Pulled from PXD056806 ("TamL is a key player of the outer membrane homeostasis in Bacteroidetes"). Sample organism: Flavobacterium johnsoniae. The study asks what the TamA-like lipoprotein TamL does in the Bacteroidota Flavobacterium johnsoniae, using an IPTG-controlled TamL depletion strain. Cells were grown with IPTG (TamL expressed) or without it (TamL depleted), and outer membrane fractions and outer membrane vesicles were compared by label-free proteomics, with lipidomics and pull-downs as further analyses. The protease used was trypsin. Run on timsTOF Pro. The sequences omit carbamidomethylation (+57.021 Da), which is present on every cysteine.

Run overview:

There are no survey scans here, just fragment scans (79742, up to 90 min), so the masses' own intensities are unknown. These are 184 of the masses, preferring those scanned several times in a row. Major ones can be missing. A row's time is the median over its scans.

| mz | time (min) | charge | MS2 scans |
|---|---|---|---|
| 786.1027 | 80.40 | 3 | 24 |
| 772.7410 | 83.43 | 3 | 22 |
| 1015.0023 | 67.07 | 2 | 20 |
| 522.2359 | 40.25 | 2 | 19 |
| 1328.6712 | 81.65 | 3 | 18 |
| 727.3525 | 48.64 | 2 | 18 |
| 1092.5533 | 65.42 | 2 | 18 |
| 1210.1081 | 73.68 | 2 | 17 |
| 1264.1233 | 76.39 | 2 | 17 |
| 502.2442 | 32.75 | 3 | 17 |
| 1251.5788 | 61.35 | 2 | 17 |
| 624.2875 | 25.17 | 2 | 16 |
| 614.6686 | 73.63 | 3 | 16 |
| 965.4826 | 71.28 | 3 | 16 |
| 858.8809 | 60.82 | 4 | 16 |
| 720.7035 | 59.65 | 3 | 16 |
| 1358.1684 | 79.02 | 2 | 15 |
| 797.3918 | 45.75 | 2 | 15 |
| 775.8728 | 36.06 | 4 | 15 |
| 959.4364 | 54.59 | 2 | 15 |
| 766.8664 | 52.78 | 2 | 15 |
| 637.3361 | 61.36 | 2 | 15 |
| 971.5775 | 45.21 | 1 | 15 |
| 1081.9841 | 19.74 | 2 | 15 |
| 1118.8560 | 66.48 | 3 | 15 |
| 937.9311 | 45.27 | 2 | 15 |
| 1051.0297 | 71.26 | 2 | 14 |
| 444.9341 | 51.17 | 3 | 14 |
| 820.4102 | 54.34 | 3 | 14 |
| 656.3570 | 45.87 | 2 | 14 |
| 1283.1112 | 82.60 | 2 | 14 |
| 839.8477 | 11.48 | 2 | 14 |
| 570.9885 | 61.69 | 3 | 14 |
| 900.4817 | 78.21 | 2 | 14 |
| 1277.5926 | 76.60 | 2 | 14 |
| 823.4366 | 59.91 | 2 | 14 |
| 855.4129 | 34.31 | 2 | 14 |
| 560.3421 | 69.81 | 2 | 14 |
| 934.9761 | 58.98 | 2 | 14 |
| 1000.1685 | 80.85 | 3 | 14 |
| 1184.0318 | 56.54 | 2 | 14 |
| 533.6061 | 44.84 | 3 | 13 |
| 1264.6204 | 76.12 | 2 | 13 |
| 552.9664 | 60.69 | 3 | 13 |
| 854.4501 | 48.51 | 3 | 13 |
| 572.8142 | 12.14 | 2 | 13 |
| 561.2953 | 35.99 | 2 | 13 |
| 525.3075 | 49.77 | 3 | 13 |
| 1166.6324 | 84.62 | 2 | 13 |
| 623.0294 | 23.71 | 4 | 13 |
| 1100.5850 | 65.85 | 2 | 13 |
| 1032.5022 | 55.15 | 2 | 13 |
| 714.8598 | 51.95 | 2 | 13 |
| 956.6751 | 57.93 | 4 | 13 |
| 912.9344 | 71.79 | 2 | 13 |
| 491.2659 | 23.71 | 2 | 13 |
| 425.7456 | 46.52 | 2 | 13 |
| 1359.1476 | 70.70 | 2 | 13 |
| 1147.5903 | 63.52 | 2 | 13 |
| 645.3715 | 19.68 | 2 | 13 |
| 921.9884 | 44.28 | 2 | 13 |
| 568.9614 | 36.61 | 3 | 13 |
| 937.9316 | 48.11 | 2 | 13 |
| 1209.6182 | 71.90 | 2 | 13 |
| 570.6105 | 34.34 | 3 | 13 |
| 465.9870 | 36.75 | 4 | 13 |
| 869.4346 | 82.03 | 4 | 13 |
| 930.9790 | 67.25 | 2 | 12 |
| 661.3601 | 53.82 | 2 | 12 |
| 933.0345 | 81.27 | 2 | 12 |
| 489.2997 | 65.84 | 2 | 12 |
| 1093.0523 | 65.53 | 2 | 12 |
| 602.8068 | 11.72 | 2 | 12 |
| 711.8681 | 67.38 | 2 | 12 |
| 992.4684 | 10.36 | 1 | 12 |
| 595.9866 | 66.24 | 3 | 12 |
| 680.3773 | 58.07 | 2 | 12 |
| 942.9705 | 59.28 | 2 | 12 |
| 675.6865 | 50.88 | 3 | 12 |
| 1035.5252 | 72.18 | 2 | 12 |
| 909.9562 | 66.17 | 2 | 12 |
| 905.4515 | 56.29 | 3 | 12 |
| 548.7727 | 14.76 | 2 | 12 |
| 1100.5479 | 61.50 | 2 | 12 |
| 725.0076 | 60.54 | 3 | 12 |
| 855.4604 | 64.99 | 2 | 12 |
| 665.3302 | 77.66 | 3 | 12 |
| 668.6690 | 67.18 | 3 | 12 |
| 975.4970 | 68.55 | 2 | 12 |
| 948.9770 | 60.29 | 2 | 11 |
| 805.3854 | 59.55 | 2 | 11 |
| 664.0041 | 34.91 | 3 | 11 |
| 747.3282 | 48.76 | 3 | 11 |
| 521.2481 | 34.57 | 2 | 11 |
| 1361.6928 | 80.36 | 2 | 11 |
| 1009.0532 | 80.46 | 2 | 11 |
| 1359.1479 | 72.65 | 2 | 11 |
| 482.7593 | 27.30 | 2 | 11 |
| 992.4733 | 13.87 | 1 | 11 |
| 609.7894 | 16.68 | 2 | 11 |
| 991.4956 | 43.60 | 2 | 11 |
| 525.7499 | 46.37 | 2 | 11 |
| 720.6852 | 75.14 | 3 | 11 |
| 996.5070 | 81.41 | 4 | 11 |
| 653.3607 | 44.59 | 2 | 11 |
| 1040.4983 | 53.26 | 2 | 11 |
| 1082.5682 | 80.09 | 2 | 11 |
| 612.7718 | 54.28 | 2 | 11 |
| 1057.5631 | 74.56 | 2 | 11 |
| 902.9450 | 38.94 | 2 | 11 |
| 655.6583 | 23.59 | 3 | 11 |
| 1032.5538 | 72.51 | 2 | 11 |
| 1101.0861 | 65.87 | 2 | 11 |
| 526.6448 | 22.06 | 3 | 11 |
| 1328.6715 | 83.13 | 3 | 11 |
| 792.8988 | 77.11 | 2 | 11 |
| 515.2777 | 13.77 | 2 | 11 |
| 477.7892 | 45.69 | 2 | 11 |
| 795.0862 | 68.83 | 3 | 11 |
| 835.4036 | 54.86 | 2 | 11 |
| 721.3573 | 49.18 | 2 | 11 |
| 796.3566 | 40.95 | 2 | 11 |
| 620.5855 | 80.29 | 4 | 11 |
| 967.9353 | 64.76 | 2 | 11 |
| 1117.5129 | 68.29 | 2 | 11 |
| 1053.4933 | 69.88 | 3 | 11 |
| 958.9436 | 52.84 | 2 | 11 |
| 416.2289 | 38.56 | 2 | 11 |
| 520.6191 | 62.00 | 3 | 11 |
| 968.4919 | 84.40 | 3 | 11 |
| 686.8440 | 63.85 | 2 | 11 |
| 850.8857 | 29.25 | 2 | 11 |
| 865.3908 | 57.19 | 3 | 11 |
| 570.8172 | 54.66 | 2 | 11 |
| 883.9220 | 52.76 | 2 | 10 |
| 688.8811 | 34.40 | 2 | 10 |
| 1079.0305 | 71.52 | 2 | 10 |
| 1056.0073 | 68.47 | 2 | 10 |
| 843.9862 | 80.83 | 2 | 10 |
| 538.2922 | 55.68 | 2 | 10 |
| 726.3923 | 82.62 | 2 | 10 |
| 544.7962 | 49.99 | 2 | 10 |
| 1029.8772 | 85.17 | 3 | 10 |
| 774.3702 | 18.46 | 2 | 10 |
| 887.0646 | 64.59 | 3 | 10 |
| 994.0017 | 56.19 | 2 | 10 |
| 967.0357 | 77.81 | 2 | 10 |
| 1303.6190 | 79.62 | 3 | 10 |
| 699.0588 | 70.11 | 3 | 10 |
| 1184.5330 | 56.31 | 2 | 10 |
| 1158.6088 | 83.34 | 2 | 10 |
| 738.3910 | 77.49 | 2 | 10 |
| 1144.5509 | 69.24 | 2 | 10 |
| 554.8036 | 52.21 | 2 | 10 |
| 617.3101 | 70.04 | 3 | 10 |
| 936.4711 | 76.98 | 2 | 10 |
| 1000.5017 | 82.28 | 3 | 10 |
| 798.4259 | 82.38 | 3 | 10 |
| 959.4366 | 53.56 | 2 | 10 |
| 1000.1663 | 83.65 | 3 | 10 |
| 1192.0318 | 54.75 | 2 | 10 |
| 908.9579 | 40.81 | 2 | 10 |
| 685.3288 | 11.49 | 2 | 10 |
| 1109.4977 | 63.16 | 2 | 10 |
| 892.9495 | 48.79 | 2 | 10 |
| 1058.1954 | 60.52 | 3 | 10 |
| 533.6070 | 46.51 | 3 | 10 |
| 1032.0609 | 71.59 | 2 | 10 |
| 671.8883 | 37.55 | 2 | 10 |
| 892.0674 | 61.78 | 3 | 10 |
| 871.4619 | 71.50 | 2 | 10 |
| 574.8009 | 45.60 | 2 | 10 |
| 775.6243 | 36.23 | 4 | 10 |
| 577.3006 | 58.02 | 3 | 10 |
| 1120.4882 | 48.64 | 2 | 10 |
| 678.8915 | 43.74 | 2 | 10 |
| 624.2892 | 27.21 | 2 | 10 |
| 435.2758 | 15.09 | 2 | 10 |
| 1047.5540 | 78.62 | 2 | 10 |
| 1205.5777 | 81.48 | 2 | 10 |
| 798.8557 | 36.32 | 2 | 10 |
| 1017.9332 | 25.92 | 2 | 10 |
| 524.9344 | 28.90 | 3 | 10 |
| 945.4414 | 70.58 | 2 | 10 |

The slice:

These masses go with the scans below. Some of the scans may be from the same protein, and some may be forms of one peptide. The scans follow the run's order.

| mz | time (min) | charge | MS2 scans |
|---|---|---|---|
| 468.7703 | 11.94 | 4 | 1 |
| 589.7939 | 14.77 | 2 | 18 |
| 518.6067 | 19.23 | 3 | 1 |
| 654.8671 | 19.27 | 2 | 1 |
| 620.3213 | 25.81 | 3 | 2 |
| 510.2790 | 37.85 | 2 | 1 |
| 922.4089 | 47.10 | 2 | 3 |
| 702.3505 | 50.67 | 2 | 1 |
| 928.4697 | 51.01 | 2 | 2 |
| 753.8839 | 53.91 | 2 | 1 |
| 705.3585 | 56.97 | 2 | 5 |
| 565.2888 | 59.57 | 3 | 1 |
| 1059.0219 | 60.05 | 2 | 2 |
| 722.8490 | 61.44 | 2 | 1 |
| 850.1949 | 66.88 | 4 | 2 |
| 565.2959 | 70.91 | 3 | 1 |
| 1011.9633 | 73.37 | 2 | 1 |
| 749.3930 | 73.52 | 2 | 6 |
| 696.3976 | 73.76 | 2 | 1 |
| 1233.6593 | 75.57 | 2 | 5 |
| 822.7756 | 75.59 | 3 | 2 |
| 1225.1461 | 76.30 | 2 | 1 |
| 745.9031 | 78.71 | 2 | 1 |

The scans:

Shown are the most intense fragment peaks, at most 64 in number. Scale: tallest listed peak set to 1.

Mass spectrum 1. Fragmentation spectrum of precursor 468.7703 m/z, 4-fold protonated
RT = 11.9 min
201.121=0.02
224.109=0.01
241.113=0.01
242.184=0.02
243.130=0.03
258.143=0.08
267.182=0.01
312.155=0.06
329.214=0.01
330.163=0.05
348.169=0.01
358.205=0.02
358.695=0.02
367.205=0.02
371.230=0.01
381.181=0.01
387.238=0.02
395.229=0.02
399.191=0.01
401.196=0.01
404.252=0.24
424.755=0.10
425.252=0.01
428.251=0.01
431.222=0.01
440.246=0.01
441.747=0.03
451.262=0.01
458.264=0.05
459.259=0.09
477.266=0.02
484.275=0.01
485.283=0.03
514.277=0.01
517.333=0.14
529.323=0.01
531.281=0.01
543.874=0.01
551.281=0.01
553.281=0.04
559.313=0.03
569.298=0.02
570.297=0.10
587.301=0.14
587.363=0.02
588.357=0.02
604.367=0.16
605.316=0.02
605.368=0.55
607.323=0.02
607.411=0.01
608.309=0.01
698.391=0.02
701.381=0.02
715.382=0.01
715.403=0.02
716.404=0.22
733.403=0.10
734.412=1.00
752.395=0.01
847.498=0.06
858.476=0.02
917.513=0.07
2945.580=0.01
Annotated peaks: 258.143 y(2)-18, 358.205 y(7)-17(2+), 395.229 y(8)(2+), 404.252 y(3), 485.283 b(4)-18, 604.367 y(5), 605.368 y(5) iso1, 715.403 y(7)-17, 716.404 y(7)-17 iso1
Possible identities:
#1 LFLENPVLGVGAGLSKEK isolated at M+1, very weak, 25%

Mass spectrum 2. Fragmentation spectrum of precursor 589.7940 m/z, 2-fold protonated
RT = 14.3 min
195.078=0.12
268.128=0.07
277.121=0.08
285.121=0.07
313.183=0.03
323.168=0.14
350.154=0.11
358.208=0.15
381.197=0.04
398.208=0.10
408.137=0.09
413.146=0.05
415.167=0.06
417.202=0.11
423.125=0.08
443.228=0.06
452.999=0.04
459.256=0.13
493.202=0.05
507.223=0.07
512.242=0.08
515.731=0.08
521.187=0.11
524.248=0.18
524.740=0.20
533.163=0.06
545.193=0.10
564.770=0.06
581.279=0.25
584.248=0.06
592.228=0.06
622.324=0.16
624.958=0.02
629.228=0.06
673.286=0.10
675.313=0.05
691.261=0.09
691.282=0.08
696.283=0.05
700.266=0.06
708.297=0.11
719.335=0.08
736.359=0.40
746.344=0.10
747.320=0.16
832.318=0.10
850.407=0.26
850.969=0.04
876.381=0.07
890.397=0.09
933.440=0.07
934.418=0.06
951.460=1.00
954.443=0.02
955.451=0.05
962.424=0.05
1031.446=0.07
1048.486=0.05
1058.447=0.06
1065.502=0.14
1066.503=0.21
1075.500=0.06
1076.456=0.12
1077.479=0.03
Annotated peaks: 358.208 y(3), 443.228 b(4), 459.256 y(4), 524.248 y(9)-18(2+), 524.740 y(9)-17(2+), 581.279 precursor-17(2+), 622.324 y(5), 719.335 y(6)-17, 736.359 y(6), 850.407 y(7), 933.440 y(8)-18, 934.418 y(8)-17, 951.460 y(8), 1048.486 y(9)-17, 1065.502 y(9)
Possible identities:
#1 INTNNYTNPK, very strong, 99%

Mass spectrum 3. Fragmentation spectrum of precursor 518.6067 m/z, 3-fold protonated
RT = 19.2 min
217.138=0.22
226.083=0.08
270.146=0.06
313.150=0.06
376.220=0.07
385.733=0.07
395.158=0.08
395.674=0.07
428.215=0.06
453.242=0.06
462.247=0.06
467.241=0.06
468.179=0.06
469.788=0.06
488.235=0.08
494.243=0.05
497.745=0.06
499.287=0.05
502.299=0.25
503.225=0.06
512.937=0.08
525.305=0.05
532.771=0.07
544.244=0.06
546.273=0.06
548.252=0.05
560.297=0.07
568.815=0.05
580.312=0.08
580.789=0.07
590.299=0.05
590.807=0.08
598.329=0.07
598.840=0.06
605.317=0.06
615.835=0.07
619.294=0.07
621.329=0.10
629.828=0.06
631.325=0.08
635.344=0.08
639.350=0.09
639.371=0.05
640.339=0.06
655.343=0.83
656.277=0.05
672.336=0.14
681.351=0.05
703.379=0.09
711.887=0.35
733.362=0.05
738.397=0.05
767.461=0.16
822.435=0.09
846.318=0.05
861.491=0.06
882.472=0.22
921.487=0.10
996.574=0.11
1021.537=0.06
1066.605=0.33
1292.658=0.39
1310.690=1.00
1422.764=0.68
Annotated peaks: 217.138 a(2), 428.215 int INEA, 502.299 y(5), 512.937 precursor-17(3+), 598.329 y(11)(2+), 619.294 b(11)(2+), 639.350 y(6), 655.343 y(12)(2+), 672.336 b(6), 703.379 y(13)-17(2+), 711.887 y(13)(2+), 767.461 y(7), 882.472 y(8), 1066.605 y(10), 1292.658 y(12)-17, 1422.764 y(13)
Possible identities:
#1 MINEALDKHNAAVK, very strong, 99%

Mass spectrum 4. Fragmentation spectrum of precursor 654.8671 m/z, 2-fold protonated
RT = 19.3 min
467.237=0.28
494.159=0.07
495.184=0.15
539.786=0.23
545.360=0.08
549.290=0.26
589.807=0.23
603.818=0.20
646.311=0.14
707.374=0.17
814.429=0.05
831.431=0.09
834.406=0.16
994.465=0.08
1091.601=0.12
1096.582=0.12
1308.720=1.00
Annotated peaks: 539.786 y(10)-18(2+), 545.360 y(5), 589.807 y(11)-17(2+), 1091.601 b(10), 1096.582 y(10), 1308.720 precursor
Possible identities:
#1 IVENHNGIITAK, strong, 90%

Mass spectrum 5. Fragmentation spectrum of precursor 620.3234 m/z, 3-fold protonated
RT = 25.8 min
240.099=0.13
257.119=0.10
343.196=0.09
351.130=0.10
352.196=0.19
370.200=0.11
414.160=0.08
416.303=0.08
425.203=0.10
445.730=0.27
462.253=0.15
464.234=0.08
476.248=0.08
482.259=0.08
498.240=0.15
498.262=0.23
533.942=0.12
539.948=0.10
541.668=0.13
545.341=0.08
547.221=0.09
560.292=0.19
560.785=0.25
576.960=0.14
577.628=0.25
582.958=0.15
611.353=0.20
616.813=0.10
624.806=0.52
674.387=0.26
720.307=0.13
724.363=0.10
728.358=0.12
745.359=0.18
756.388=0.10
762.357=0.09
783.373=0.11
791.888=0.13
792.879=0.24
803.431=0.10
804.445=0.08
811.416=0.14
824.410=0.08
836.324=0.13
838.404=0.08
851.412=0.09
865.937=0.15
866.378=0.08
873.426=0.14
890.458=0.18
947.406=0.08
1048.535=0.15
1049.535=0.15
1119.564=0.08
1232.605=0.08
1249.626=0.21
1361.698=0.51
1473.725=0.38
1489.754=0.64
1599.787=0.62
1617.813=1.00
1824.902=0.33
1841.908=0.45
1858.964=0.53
Annotated peaks: 352.196 b(3)-18, 416.303 y(3), 445.730 y(7)(2+), 498.262 b(4), 545.341 y(4), 560.292 y(10)(2+), 611.353 b(5), 624.806 y(11)(2+), 674.387 y(5), 803.431 y(6), 851.412 b(8)-17, 873.426 y(15)(2+), 890.458 y(7), 1048.535 y(9), 1049.535 y(9) iso1, 1119.564 y(10), 1361.698 y(12), 1489.754 y(13), 1599.787 y(14)-18, 1617.813 y(14), 1858.964 precursor
Possible identities:
#1 LQQQIEAGTSEEEIRK, very strong, 99%

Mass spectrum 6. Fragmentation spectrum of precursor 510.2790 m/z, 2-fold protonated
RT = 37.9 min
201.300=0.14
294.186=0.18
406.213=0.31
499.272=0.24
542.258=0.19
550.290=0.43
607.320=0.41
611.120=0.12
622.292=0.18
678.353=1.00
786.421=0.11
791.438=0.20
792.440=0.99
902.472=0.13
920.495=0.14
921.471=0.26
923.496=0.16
Annotated peaks: 294.186 y(2), 550.290 y(4), 607.320 y(5), 678.353 y(6), 791.438 y(7), 902.472 y(8)-18, 920.495 y(8)
Possible identities:
#1 VEIAGQQFK, very strong, 99%

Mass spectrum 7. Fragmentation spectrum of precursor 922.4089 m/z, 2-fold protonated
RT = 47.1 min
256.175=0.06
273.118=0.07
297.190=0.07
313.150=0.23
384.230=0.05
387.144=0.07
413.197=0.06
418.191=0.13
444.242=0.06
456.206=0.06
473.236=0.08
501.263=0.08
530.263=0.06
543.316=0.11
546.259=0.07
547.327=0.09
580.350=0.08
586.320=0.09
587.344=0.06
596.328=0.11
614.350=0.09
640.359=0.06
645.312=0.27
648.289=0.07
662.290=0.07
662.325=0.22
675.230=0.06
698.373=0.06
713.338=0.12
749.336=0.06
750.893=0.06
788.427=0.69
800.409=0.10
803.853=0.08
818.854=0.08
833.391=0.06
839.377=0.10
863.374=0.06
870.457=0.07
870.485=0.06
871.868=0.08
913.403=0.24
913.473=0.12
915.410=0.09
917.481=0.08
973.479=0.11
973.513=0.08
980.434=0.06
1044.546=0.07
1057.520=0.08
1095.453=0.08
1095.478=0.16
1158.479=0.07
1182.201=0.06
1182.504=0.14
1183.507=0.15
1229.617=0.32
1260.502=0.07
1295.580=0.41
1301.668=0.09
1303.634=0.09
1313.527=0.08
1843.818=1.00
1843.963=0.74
Annotated peaks: 273.118 y(2)-17, 313.150 b(3)-18, 418.191 b(4), 648.289 y(12)(2+), 662.325 b(6), 749.336 b(7), 863.374 y(16)-17(2+), 913.403 precursor-18(2+), 980.434 y(9), 1095.478 y(10), 1182.504 y(11), 1183.507 y(11) iso1, 1295.580 y(12), 1313.527 b(12)
Possible identities:
#1 TTQSMLSDGNYDGAIDR, strong, 90%

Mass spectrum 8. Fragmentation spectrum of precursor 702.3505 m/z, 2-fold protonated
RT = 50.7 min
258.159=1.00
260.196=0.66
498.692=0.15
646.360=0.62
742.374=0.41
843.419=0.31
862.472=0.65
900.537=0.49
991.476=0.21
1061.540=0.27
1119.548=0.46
Annotated peaks: 258.159 a(2), 742.374 y(6), 843.419 y(7), 1061.540 y(9)
Possible identities:
#1 WVGAFTDIHTEK, strong, 90%

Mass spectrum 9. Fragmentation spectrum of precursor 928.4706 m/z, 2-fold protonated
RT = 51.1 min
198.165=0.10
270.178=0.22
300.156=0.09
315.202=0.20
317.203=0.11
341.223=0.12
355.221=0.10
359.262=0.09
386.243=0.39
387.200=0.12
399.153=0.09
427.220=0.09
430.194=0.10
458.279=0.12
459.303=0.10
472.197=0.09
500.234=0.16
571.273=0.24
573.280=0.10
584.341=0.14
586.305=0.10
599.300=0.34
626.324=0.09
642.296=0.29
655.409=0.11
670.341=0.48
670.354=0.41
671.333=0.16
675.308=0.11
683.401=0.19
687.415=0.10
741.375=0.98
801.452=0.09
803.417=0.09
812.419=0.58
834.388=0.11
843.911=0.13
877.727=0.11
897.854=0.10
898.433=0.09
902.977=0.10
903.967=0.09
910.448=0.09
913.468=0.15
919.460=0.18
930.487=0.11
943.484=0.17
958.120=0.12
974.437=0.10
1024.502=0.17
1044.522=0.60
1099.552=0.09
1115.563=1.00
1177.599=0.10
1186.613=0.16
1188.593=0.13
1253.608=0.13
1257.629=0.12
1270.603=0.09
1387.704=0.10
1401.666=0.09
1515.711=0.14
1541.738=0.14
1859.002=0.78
Annotated peaks: 270.178 b(3), 300.156 int VAE, 315.202 y(3), 341.223 b(4), 386.243 y(4), 599.300 b(6), 670.341 b(7), 741.375 b(8), 812.419 b(9), 913.468 b(10), 919.460 precursor-18(2+), 943.484 y(9), 1024.502 b(11)-18, 1044.522 y(10), 1115.563 y(11), 1186.613 y(12), 1257.629 y(13), 1270.603 b(13), 1515.711 y(15), 1541.738 b(16)
Possible identities:
#1 AVVAEEAAATEEVEAAPKA, very strong, 99%

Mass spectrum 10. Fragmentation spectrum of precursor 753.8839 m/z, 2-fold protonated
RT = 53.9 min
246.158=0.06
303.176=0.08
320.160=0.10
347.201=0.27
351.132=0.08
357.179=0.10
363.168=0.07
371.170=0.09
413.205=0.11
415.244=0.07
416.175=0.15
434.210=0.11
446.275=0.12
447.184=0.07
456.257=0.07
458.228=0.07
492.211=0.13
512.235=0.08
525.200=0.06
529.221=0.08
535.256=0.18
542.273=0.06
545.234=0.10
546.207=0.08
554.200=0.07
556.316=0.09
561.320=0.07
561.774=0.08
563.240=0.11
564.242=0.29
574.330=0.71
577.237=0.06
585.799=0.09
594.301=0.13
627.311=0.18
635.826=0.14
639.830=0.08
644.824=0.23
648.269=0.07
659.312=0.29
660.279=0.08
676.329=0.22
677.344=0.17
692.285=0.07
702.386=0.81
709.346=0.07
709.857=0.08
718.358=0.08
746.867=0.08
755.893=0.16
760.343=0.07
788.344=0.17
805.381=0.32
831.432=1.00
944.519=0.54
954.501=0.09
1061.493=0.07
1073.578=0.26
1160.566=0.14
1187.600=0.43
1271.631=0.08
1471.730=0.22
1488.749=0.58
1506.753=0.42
Annotated peaks: 246.158 y(2), 320.160 b(3), 347.201 y(3), 357.179 int NEL, 363.168 int FTN, 434.210 b(4), 446.275 y(4), 492.211 int FTNE, 545.234 b(5)-18, 556.316 y(5)-18, 563.240 b(5), 574.330 y(5), 585.799 y(10)-17(2+), 594.301 y(10)(2+), 635.826 y(11)-18(2+), 644.824 y(11)(2+), 659.312 b(6)-17, 676.329 b(6), 702.386 y(6), 709.346 y(12)-18(2+), 709.857 y(12)-17(2+), 718.358 y(12)(2+), 788.344 b(7)-17, 805.381 b(7), 831.432 y(7), 944.519 y(8), 1061.493 b(9), 1073.578 y(9), 1160.566 b(10), 1187.600 y(10), 1271.631 y(11)-17, 1506.753 precursor
Possible identities:
#1 AFTNELEQQVTAR, very strong, 99%

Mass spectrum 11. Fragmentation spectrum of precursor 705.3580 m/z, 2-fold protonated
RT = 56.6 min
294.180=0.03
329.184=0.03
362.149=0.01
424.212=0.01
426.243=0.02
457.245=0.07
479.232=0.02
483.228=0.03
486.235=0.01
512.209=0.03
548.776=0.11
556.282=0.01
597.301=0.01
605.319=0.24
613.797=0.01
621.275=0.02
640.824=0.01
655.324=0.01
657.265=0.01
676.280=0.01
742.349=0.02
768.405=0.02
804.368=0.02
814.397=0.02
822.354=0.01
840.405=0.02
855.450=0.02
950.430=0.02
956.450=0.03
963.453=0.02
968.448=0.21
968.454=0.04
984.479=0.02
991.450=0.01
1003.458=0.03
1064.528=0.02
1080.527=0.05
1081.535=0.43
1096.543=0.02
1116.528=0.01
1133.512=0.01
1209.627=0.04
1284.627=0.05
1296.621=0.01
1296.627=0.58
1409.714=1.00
Annotated peaks: 294.180 y(2), 548.776 y(9)(2+), 950.430 y(8)-18, 968.448 y(8), 1096.543 y(9), 1409.714 precursor
Possible identities:
#1 NAKKLMDDAQ[Deamidated]FK, very weak, 30%

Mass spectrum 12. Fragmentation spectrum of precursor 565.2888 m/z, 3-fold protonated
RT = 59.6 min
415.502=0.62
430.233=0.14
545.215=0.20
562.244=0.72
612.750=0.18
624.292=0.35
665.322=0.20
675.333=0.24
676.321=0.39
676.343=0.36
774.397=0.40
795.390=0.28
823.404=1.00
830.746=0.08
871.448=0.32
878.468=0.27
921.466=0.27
Annotated peaks: 545.215 y(5)-17, 562.244 y(5), 675.333 y(6), 774.397 y(7), 823.404 b(7), 871.448 y(8)
Possible identities:
#1 WHTVLGEPVLDADNK, strong, 90%

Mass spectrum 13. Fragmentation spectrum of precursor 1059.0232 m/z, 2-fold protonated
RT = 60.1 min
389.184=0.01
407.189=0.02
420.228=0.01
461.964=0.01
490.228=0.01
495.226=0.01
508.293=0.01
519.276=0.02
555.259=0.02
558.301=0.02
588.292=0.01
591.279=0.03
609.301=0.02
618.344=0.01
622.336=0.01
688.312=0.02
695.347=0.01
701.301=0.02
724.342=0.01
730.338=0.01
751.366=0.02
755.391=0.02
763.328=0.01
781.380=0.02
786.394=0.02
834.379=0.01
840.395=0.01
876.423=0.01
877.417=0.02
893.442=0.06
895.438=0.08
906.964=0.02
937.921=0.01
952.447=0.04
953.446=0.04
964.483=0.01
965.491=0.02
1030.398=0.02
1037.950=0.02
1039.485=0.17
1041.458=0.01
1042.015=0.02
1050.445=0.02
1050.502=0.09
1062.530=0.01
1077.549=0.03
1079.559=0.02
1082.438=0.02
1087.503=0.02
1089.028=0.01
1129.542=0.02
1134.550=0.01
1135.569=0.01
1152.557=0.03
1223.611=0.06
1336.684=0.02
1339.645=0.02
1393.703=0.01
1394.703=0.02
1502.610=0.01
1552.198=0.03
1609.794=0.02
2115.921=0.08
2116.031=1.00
Annotated peaks: no assignments
Possible identities: unassigned
Part of the spectrum fits: TGFTTTNGIALSGGSENAYVR/2 at m/z 1058.52, with 893.442 b(9), 952.447 y(9), 1039.485 y(10), 1152.557 y(11), 1336.684 y(13), 1393.703 y(14)

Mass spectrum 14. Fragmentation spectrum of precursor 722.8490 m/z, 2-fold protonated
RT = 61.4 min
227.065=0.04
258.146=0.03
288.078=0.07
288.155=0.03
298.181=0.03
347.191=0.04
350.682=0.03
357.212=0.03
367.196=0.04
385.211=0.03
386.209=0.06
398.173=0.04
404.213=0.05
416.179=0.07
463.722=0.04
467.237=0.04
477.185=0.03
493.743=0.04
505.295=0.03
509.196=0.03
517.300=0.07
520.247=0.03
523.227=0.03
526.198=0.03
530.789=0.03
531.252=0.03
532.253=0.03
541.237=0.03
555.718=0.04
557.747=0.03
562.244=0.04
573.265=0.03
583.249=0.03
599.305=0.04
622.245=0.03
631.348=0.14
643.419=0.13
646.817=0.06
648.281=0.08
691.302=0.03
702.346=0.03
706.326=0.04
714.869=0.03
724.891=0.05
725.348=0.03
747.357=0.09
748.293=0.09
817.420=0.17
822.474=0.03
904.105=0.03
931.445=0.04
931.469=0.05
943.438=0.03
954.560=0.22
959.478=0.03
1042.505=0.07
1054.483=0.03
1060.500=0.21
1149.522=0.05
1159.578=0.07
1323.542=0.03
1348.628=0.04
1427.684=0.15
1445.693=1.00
Annotated peaks: 258.146 a(3), 347.191 y(3), 357.212 a(4), 367.196 b(4)-18, 385.211 b(4), 386.209 y(4)-18, 404.213 y(4), 517.300 y(5), 631.348 y(6), 817.420 y(7), 931.469 y(8), 1042.505 y(9)-18, 1060.500 y(9), 1159.578 y(10)
Possible identities:
#1 DGIVENWNIGAEK, strong, 90%

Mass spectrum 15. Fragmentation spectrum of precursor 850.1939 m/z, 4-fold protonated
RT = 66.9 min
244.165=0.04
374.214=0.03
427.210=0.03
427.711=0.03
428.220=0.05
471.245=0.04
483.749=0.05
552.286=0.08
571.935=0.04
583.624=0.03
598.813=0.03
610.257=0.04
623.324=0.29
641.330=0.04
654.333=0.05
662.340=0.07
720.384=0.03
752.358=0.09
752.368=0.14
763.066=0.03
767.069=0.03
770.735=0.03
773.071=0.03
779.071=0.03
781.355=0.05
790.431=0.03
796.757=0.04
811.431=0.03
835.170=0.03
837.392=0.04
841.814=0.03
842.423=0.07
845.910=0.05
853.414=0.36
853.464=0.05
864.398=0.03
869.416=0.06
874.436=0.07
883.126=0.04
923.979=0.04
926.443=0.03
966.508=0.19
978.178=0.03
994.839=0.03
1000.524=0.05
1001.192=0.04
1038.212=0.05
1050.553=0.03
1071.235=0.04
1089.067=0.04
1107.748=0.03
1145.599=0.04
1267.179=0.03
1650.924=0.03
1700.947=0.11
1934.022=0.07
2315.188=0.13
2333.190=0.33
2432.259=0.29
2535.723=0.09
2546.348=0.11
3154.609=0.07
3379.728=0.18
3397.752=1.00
Annotated peaks: 244.165 y(2), 427.210 y(8)(2+), 483.749 y(9)(2+), 552.286 y(5), 623.324 y(6), 654.333 b(13)-18(2+), 752.368 y(7), 811.431 b(24)(3+), 837.392 y(16)-17(2+), 845.910 y(16)(2+), 853.414 y(8), 874.436 y(17)(2+), 923.979 y(18)(2+), 966.508 y(9), 1050.553 b(20)-18(2+), 1650.924 b(16), 2315.188 b(23)-18, 2333.190 b(23), 2432.259 b(24), 3154.609 b(31), 3397.752 precursor
Possible identities:
#1 ATNLALDKQDGPTILVGHSWGGTVITEAGNHPK, strong, 90%

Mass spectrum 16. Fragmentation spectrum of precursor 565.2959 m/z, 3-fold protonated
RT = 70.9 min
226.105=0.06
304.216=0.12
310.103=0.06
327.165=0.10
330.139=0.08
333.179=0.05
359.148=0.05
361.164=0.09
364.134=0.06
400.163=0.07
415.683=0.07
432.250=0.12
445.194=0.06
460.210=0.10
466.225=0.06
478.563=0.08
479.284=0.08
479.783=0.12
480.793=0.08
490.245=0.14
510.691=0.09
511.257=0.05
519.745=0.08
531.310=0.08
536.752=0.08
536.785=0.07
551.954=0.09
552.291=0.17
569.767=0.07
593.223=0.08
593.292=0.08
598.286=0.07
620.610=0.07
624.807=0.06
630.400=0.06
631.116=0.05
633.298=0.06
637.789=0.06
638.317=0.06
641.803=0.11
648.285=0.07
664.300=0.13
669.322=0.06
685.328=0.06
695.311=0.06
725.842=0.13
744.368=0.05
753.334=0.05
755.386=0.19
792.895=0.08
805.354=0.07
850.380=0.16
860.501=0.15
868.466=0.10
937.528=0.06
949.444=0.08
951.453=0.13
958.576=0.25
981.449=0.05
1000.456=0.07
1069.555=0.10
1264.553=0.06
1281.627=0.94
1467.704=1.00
Annotated peaks: 333.179 y(3), 432.250 y(4), 725.842 y(12)-17(2+), 755.386 y(6), 868.466 y(7), 1069.555 y(9), 1281.627 y(11), 1467.704 y(12)
Possible identities:
#1 IIWPDNSIHWVEGK, very strong, 99%

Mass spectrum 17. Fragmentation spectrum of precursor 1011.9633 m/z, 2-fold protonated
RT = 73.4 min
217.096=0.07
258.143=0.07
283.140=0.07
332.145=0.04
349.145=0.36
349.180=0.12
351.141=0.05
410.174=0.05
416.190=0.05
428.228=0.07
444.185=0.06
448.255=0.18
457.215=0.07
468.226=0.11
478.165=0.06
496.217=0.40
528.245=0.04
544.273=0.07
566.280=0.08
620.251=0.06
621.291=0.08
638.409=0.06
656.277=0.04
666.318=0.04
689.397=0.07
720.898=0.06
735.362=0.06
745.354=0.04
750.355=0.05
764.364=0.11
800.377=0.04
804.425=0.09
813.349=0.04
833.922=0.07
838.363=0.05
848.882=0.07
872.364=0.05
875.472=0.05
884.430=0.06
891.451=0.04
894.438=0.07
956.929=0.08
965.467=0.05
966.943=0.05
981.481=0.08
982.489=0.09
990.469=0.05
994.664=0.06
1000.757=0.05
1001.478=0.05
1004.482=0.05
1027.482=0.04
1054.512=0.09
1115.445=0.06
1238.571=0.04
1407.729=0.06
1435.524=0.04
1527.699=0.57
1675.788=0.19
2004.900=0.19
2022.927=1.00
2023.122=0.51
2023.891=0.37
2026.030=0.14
Annotated peaks: 349.145 b(3), 349.180 y(3), 448.255 y(4), 468.226 a(4), 496.217 b(4), 689.397 y(6), 764.364 y(13)(2+), 804.425 y(7), 891.451 y(8), 1054.512 y(9), 1115.445 b(9)-17, 1527.699 y(13)
Possible identities:
#1 NAYFPFDNYSDQIVSSR, very strong, 99%

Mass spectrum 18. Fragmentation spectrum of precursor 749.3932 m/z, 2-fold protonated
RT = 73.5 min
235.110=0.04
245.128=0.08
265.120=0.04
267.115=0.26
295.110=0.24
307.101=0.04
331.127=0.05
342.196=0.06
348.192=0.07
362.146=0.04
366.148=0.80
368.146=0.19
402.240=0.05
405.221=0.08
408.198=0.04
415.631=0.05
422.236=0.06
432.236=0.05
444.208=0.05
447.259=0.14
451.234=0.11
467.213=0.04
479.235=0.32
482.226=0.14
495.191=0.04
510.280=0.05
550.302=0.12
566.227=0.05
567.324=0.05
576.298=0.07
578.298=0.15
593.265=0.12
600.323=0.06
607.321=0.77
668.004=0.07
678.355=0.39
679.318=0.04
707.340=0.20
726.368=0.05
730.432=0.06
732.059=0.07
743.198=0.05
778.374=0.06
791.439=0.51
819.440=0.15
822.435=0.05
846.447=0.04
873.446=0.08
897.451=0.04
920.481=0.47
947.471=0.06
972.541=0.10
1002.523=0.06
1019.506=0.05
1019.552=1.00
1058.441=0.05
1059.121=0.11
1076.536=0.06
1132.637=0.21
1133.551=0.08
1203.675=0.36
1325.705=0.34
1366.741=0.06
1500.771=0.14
Relative to scan 6, the neutral mass is about 478.23 Da heavier. The peaks in common include that scan's y(4), y(5), y(6), y(7) and y(8).
Annotated peaks: 235.110 int YA, 267.115 a(2), 295.110 b(2), 348.192 int YAI, 366.148 b(3), 422.236 y(3), 447.259 int YAIV, 451.234 a(4), 479.235 b(4), 510.280 y(9)(2+), 550.302 y(4), 578.298 b(5), 607.321 y(5), 678.355 y(6), 707.340 b(6), 791.439 y(7), 873.446 b(8)-18, 920.481 y(8), 1002.523 y(9)-17, 1019.552 y(9), 1076.536 b(10), 1132.637 y(10), 1203.675 y(11), 1366.741 y(12)
Possible identities:
#1 MYAIVEIAGQQFK, very strong, 99%

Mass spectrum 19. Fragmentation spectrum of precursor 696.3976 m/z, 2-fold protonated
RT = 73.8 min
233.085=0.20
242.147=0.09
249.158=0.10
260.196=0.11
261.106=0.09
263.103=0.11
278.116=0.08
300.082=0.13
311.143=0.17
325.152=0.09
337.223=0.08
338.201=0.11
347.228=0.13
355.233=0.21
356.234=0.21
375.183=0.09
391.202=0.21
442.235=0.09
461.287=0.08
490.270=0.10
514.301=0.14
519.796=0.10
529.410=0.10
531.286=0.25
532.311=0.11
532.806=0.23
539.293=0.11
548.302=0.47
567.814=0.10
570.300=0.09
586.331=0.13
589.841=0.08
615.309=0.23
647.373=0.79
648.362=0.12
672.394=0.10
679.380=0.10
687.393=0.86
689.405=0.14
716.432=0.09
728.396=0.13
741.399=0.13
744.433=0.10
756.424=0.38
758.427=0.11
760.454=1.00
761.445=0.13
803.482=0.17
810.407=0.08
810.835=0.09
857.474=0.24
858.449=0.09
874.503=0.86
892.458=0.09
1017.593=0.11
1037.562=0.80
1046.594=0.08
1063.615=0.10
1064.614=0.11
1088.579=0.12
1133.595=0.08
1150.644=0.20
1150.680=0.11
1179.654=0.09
Annotated peaks: 242.147 b(2), 260.196 y(2), 337.223 b(3)-18, 347.228 y(3), 355.233 b(3), 548.302 y(5), 615.309 b(5)-17, 647.373 y(6), 687.393 precursor-18(2+), 728.396 b(6)-17, 760.454 y(7), 857.474 y(8)-17, 874.503 y(8), 1037.562 y(9), 1150.644 y(10)
Possible identities:
#1 QLLYNLVSNSLK, very strong, 99%

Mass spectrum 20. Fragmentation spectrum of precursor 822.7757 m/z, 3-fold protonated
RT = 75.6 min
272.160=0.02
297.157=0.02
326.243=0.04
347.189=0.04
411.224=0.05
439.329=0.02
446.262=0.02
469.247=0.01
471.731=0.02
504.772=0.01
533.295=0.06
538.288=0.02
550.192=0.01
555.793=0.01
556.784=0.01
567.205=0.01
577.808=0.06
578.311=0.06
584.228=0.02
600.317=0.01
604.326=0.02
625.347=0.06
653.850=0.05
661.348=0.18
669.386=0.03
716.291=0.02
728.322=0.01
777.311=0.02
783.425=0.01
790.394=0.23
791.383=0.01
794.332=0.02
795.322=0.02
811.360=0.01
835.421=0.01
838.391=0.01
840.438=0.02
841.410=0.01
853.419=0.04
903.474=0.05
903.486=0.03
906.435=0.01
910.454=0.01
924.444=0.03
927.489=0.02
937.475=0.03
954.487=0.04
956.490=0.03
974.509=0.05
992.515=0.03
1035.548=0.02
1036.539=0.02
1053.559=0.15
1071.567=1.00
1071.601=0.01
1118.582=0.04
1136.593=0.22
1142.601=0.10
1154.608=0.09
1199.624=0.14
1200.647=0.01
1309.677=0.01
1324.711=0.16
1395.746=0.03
Annotated peaks: 272.160 int TLG, 297.157 int GAPA, 326.243 b(3), 347.189 y(3), 411.224 int PAIE, 439.329 b(4), 446.262 y(4), 533.295 y(5), 600.317 y(13)(2+), 604.326 y(6), 661.348 y(7), 669.386 b(6), 783.425 b(7), 790.394 y(8), 840.438 b(8), 903.474 y(9), 937.475 b(9)-17, 954.487 b(9), 956.490 y(10)-18, 974.509 y(10), 1035.548 b(10)-18, 1036.539 b(10)-17, 1053.559 b(10), 1071.567 y(11), 1118.582 y(23)-18(2+), 1136.593 b(11)-18, 1142.601 y(12), 1154.608 b(11), 1199.624 y(13), 1324.711 b(13), 1395.746 b(14)
Possible identities:
#1 VLLLDDNGNVTLGAPAIEGASVEAK, very strong, 99%

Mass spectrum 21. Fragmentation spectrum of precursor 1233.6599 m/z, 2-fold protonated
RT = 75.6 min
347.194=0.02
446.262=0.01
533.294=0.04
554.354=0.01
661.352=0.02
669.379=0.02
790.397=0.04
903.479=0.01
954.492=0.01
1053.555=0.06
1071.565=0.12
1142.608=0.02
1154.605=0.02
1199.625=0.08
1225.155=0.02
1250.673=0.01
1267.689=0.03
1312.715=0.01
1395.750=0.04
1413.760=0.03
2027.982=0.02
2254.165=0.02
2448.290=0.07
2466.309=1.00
Same neutral mass as scan 20, in a different charge state and at about the same time. Recurring here: scan 20's y(4), y(5), y(7), y(8), y(9), y(11), y(12) and y(13).
Annotated peaks: 347.194 y(3), 446.262 y(4), 533.294 y(5), 554.354 b(5), 661.352 y(7), 669.379 b(6), 790.397 y(8), 903.479 y(9), 954.492 b(9), 1053.555 b(10), 1071.565 y(11), 1142.608 y(12), 1154.605 b(11), 1199.625 y(13), 1225.155 precursor-17(2+), 1250.673 b(12)-17, 1267.689 b(12), 1312.715 y(14), 1395.750 b(14), 1413.760 y(15), 2027.982 y(21), 2254.165 y(23), 2466.309 precursor
Possible identities:
#1 VLLLDDNGNVTLGAPAIEGASVEAK, very strong, 99%

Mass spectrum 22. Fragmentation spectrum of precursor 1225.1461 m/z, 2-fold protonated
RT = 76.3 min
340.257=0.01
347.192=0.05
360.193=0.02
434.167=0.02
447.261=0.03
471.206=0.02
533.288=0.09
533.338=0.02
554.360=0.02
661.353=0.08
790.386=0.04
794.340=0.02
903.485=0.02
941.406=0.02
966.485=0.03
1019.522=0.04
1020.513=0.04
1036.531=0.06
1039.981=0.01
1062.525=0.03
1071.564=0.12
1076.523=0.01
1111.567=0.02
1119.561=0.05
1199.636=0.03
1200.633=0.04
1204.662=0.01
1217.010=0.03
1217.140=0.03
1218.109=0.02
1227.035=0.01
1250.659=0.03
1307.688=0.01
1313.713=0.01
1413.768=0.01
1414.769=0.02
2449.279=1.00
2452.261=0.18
Annotated peaks: 340.257 int LLL, 347.192 y(3), 533.288 y(5), 554.360 b(5), 661.353 y(7), 790.386 y(8), 903.485 y(9), 1019.522 b(10)-17, 1036.531 b(10), 1062.525 y(22)(2+), 1071.564 y(11), 1119.561 b(11)-18, 1199.636 y(13), 1250.659 b(12), 1307.688 b(13), 1413.768 y(15), 1414.769 y(15) iso1, 2449.279 precursor
Possible identities:
#1 VLLLDDN[Ammonia-loss]GNVTLGAPAIEGASVEAK, very weak, 20%
#2 VLLLDDNGN[Ammonia-loss]VTLGAPAIEGASVEAK, very weak, 20%
The doubt is over which residue is modified.

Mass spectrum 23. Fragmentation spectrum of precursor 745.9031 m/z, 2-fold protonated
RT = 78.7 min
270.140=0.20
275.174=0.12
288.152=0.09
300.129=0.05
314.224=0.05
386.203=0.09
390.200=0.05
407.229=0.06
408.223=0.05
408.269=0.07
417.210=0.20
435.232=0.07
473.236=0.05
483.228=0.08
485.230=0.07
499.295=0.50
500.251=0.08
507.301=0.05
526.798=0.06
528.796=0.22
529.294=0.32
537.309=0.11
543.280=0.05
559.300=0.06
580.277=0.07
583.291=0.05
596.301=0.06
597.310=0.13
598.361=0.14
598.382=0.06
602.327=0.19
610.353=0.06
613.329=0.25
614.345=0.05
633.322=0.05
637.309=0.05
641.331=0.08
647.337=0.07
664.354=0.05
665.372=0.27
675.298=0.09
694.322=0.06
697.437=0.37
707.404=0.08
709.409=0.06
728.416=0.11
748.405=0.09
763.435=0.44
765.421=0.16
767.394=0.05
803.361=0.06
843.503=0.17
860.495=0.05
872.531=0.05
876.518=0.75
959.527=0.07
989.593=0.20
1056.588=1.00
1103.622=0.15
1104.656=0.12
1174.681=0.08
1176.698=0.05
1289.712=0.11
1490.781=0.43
Annotated peaks: 270.140 b(3)-18, 288.152 b(3), 407.229 a(4), 417.210 b(4)-18, 435.232 b(4), 499.295 y(4), 528.796 y(9)(2+), 598.361 y(5), 602.327 y(10)(2+), 697.437 y(6), 959.527 y(8), 1056.588 y(9)
Possible identities:
#1 SISFPDFVVPLNR, very strong, 99%
Apparently also in the isolation window: SLNANILVQEFIK/2 at m/z 744.92, with 386.203 b(4), 613.329 b(6), 763.435 y(6), 876.518 y(7), 989.593 y(8), 1174.681 y(10)

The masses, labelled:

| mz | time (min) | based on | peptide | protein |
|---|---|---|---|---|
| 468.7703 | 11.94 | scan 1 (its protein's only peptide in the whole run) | LFLENPVLGVGAGLSKEK isolated at M+1 (only a guess) | O-antigen ligase-related domain-containing protein (A5FN97), if the peptide is right (rests on one peptide) |
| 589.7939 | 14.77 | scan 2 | INTNNYTNPK | Knr4/Smi1-like domain-containing protein (A5FAZ7) |
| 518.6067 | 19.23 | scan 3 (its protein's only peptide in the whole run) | MINEALDKHNAAVK | Hypothetical lipoprotein (A5FCW7) (rests on one peptide) |
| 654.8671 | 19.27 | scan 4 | IVENHNGIITAK | histidine kinase (A5FAC0) |
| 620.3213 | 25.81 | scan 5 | LQQQIEAGTSEEEIRK | Uncharacterized conserved protein UCP016719 (A5FAG3) |
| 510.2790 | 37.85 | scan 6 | VEIAGQQFK | rplU |
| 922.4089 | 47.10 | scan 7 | TTQSMLSDGNYDGAIDR | Hypothetical lipoprotein (A5FHZ5) |
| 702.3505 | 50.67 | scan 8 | WVGAFTDIHTEK | histidine kinase (A5FAC0) |
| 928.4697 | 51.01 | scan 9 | AVVAEEAAATEEVEAAPKA | rplU |
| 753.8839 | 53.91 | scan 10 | AFTNELEQQVTAR | histidine kinase (A5FAC0) |
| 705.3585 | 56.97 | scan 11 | NAKKLMDDAQ[Deamidated]FK (only a guess) | a variant or close relative of Hypothetical lipoprotein (A5FHZ5), if the peptide is right |
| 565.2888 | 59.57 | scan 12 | WHTVLGEPVLDADNK | histidine kinase (A5FAC0) |
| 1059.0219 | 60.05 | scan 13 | unassigned | - |
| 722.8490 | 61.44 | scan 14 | DGIVENWNIGAEK | histidine kinase (A5FAC0) |
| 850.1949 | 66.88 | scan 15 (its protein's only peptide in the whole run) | ATNLALDKQDGPTILVGHSWGGTVITEAGNHPK | Pimeloyl-ACP methyl ester carboxylesterase (A0A1M5TQE2) (rests on one peptide) |
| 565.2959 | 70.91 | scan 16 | IIWPDNSIHWVEGK | histidine kinase (A5FAC0) |
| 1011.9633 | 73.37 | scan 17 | NAYFPFDNYSDQIVSSR | Hypothetical lipoprotein (A5FHZ5) |
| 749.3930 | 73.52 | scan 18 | MYAIVEIAGQQFK | rplU |
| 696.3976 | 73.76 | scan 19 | QLLYNLVSNSLK | histidine kinase (A5FAC0) |
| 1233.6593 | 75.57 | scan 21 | VLLLDDNGNVTLGAPAIEGASVEAK | rplU |
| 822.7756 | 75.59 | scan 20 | VLLLDDNGNVTLGAPAIEGASVEAK | rplU |
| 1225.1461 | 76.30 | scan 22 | VLLLDDN[Ammonia-loss]GNVTLGAPAIEGASVEAK (only a guess) | rplU, if the peptide is right |
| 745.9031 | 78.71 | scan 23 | SISFPDFVVPLNR | histidine kinase (A5FAC0) |

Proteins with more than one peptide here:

- Scans 4, 8, 10, 12, 14, 16, 19 and 23: 8 peptides of histidine kinase (Fjoh_4842, A5FAC0). These scans cover residues 111-123, 640-653, 905-919, 923-947, 983-995, 1222-1233 and 1312-1323 of its 1339 residues.
- Scans 6, 9, 18, 20 and 21: 4 peptides of Large ribosomal subunit protein bL21 (rplU, A5FJP5). These scans cover residues 1-13, 38-62 and 115-133 of its 147 residues. Scan 22 may belong here too.
- Scans 7 and 17: 2 peptides of Hypothetical lipoprotein (Fjoh_2151, A5FHZ5). These scans cover residues 22-38 and 117-133 of its 395 residues. Scan 11 may belong here too.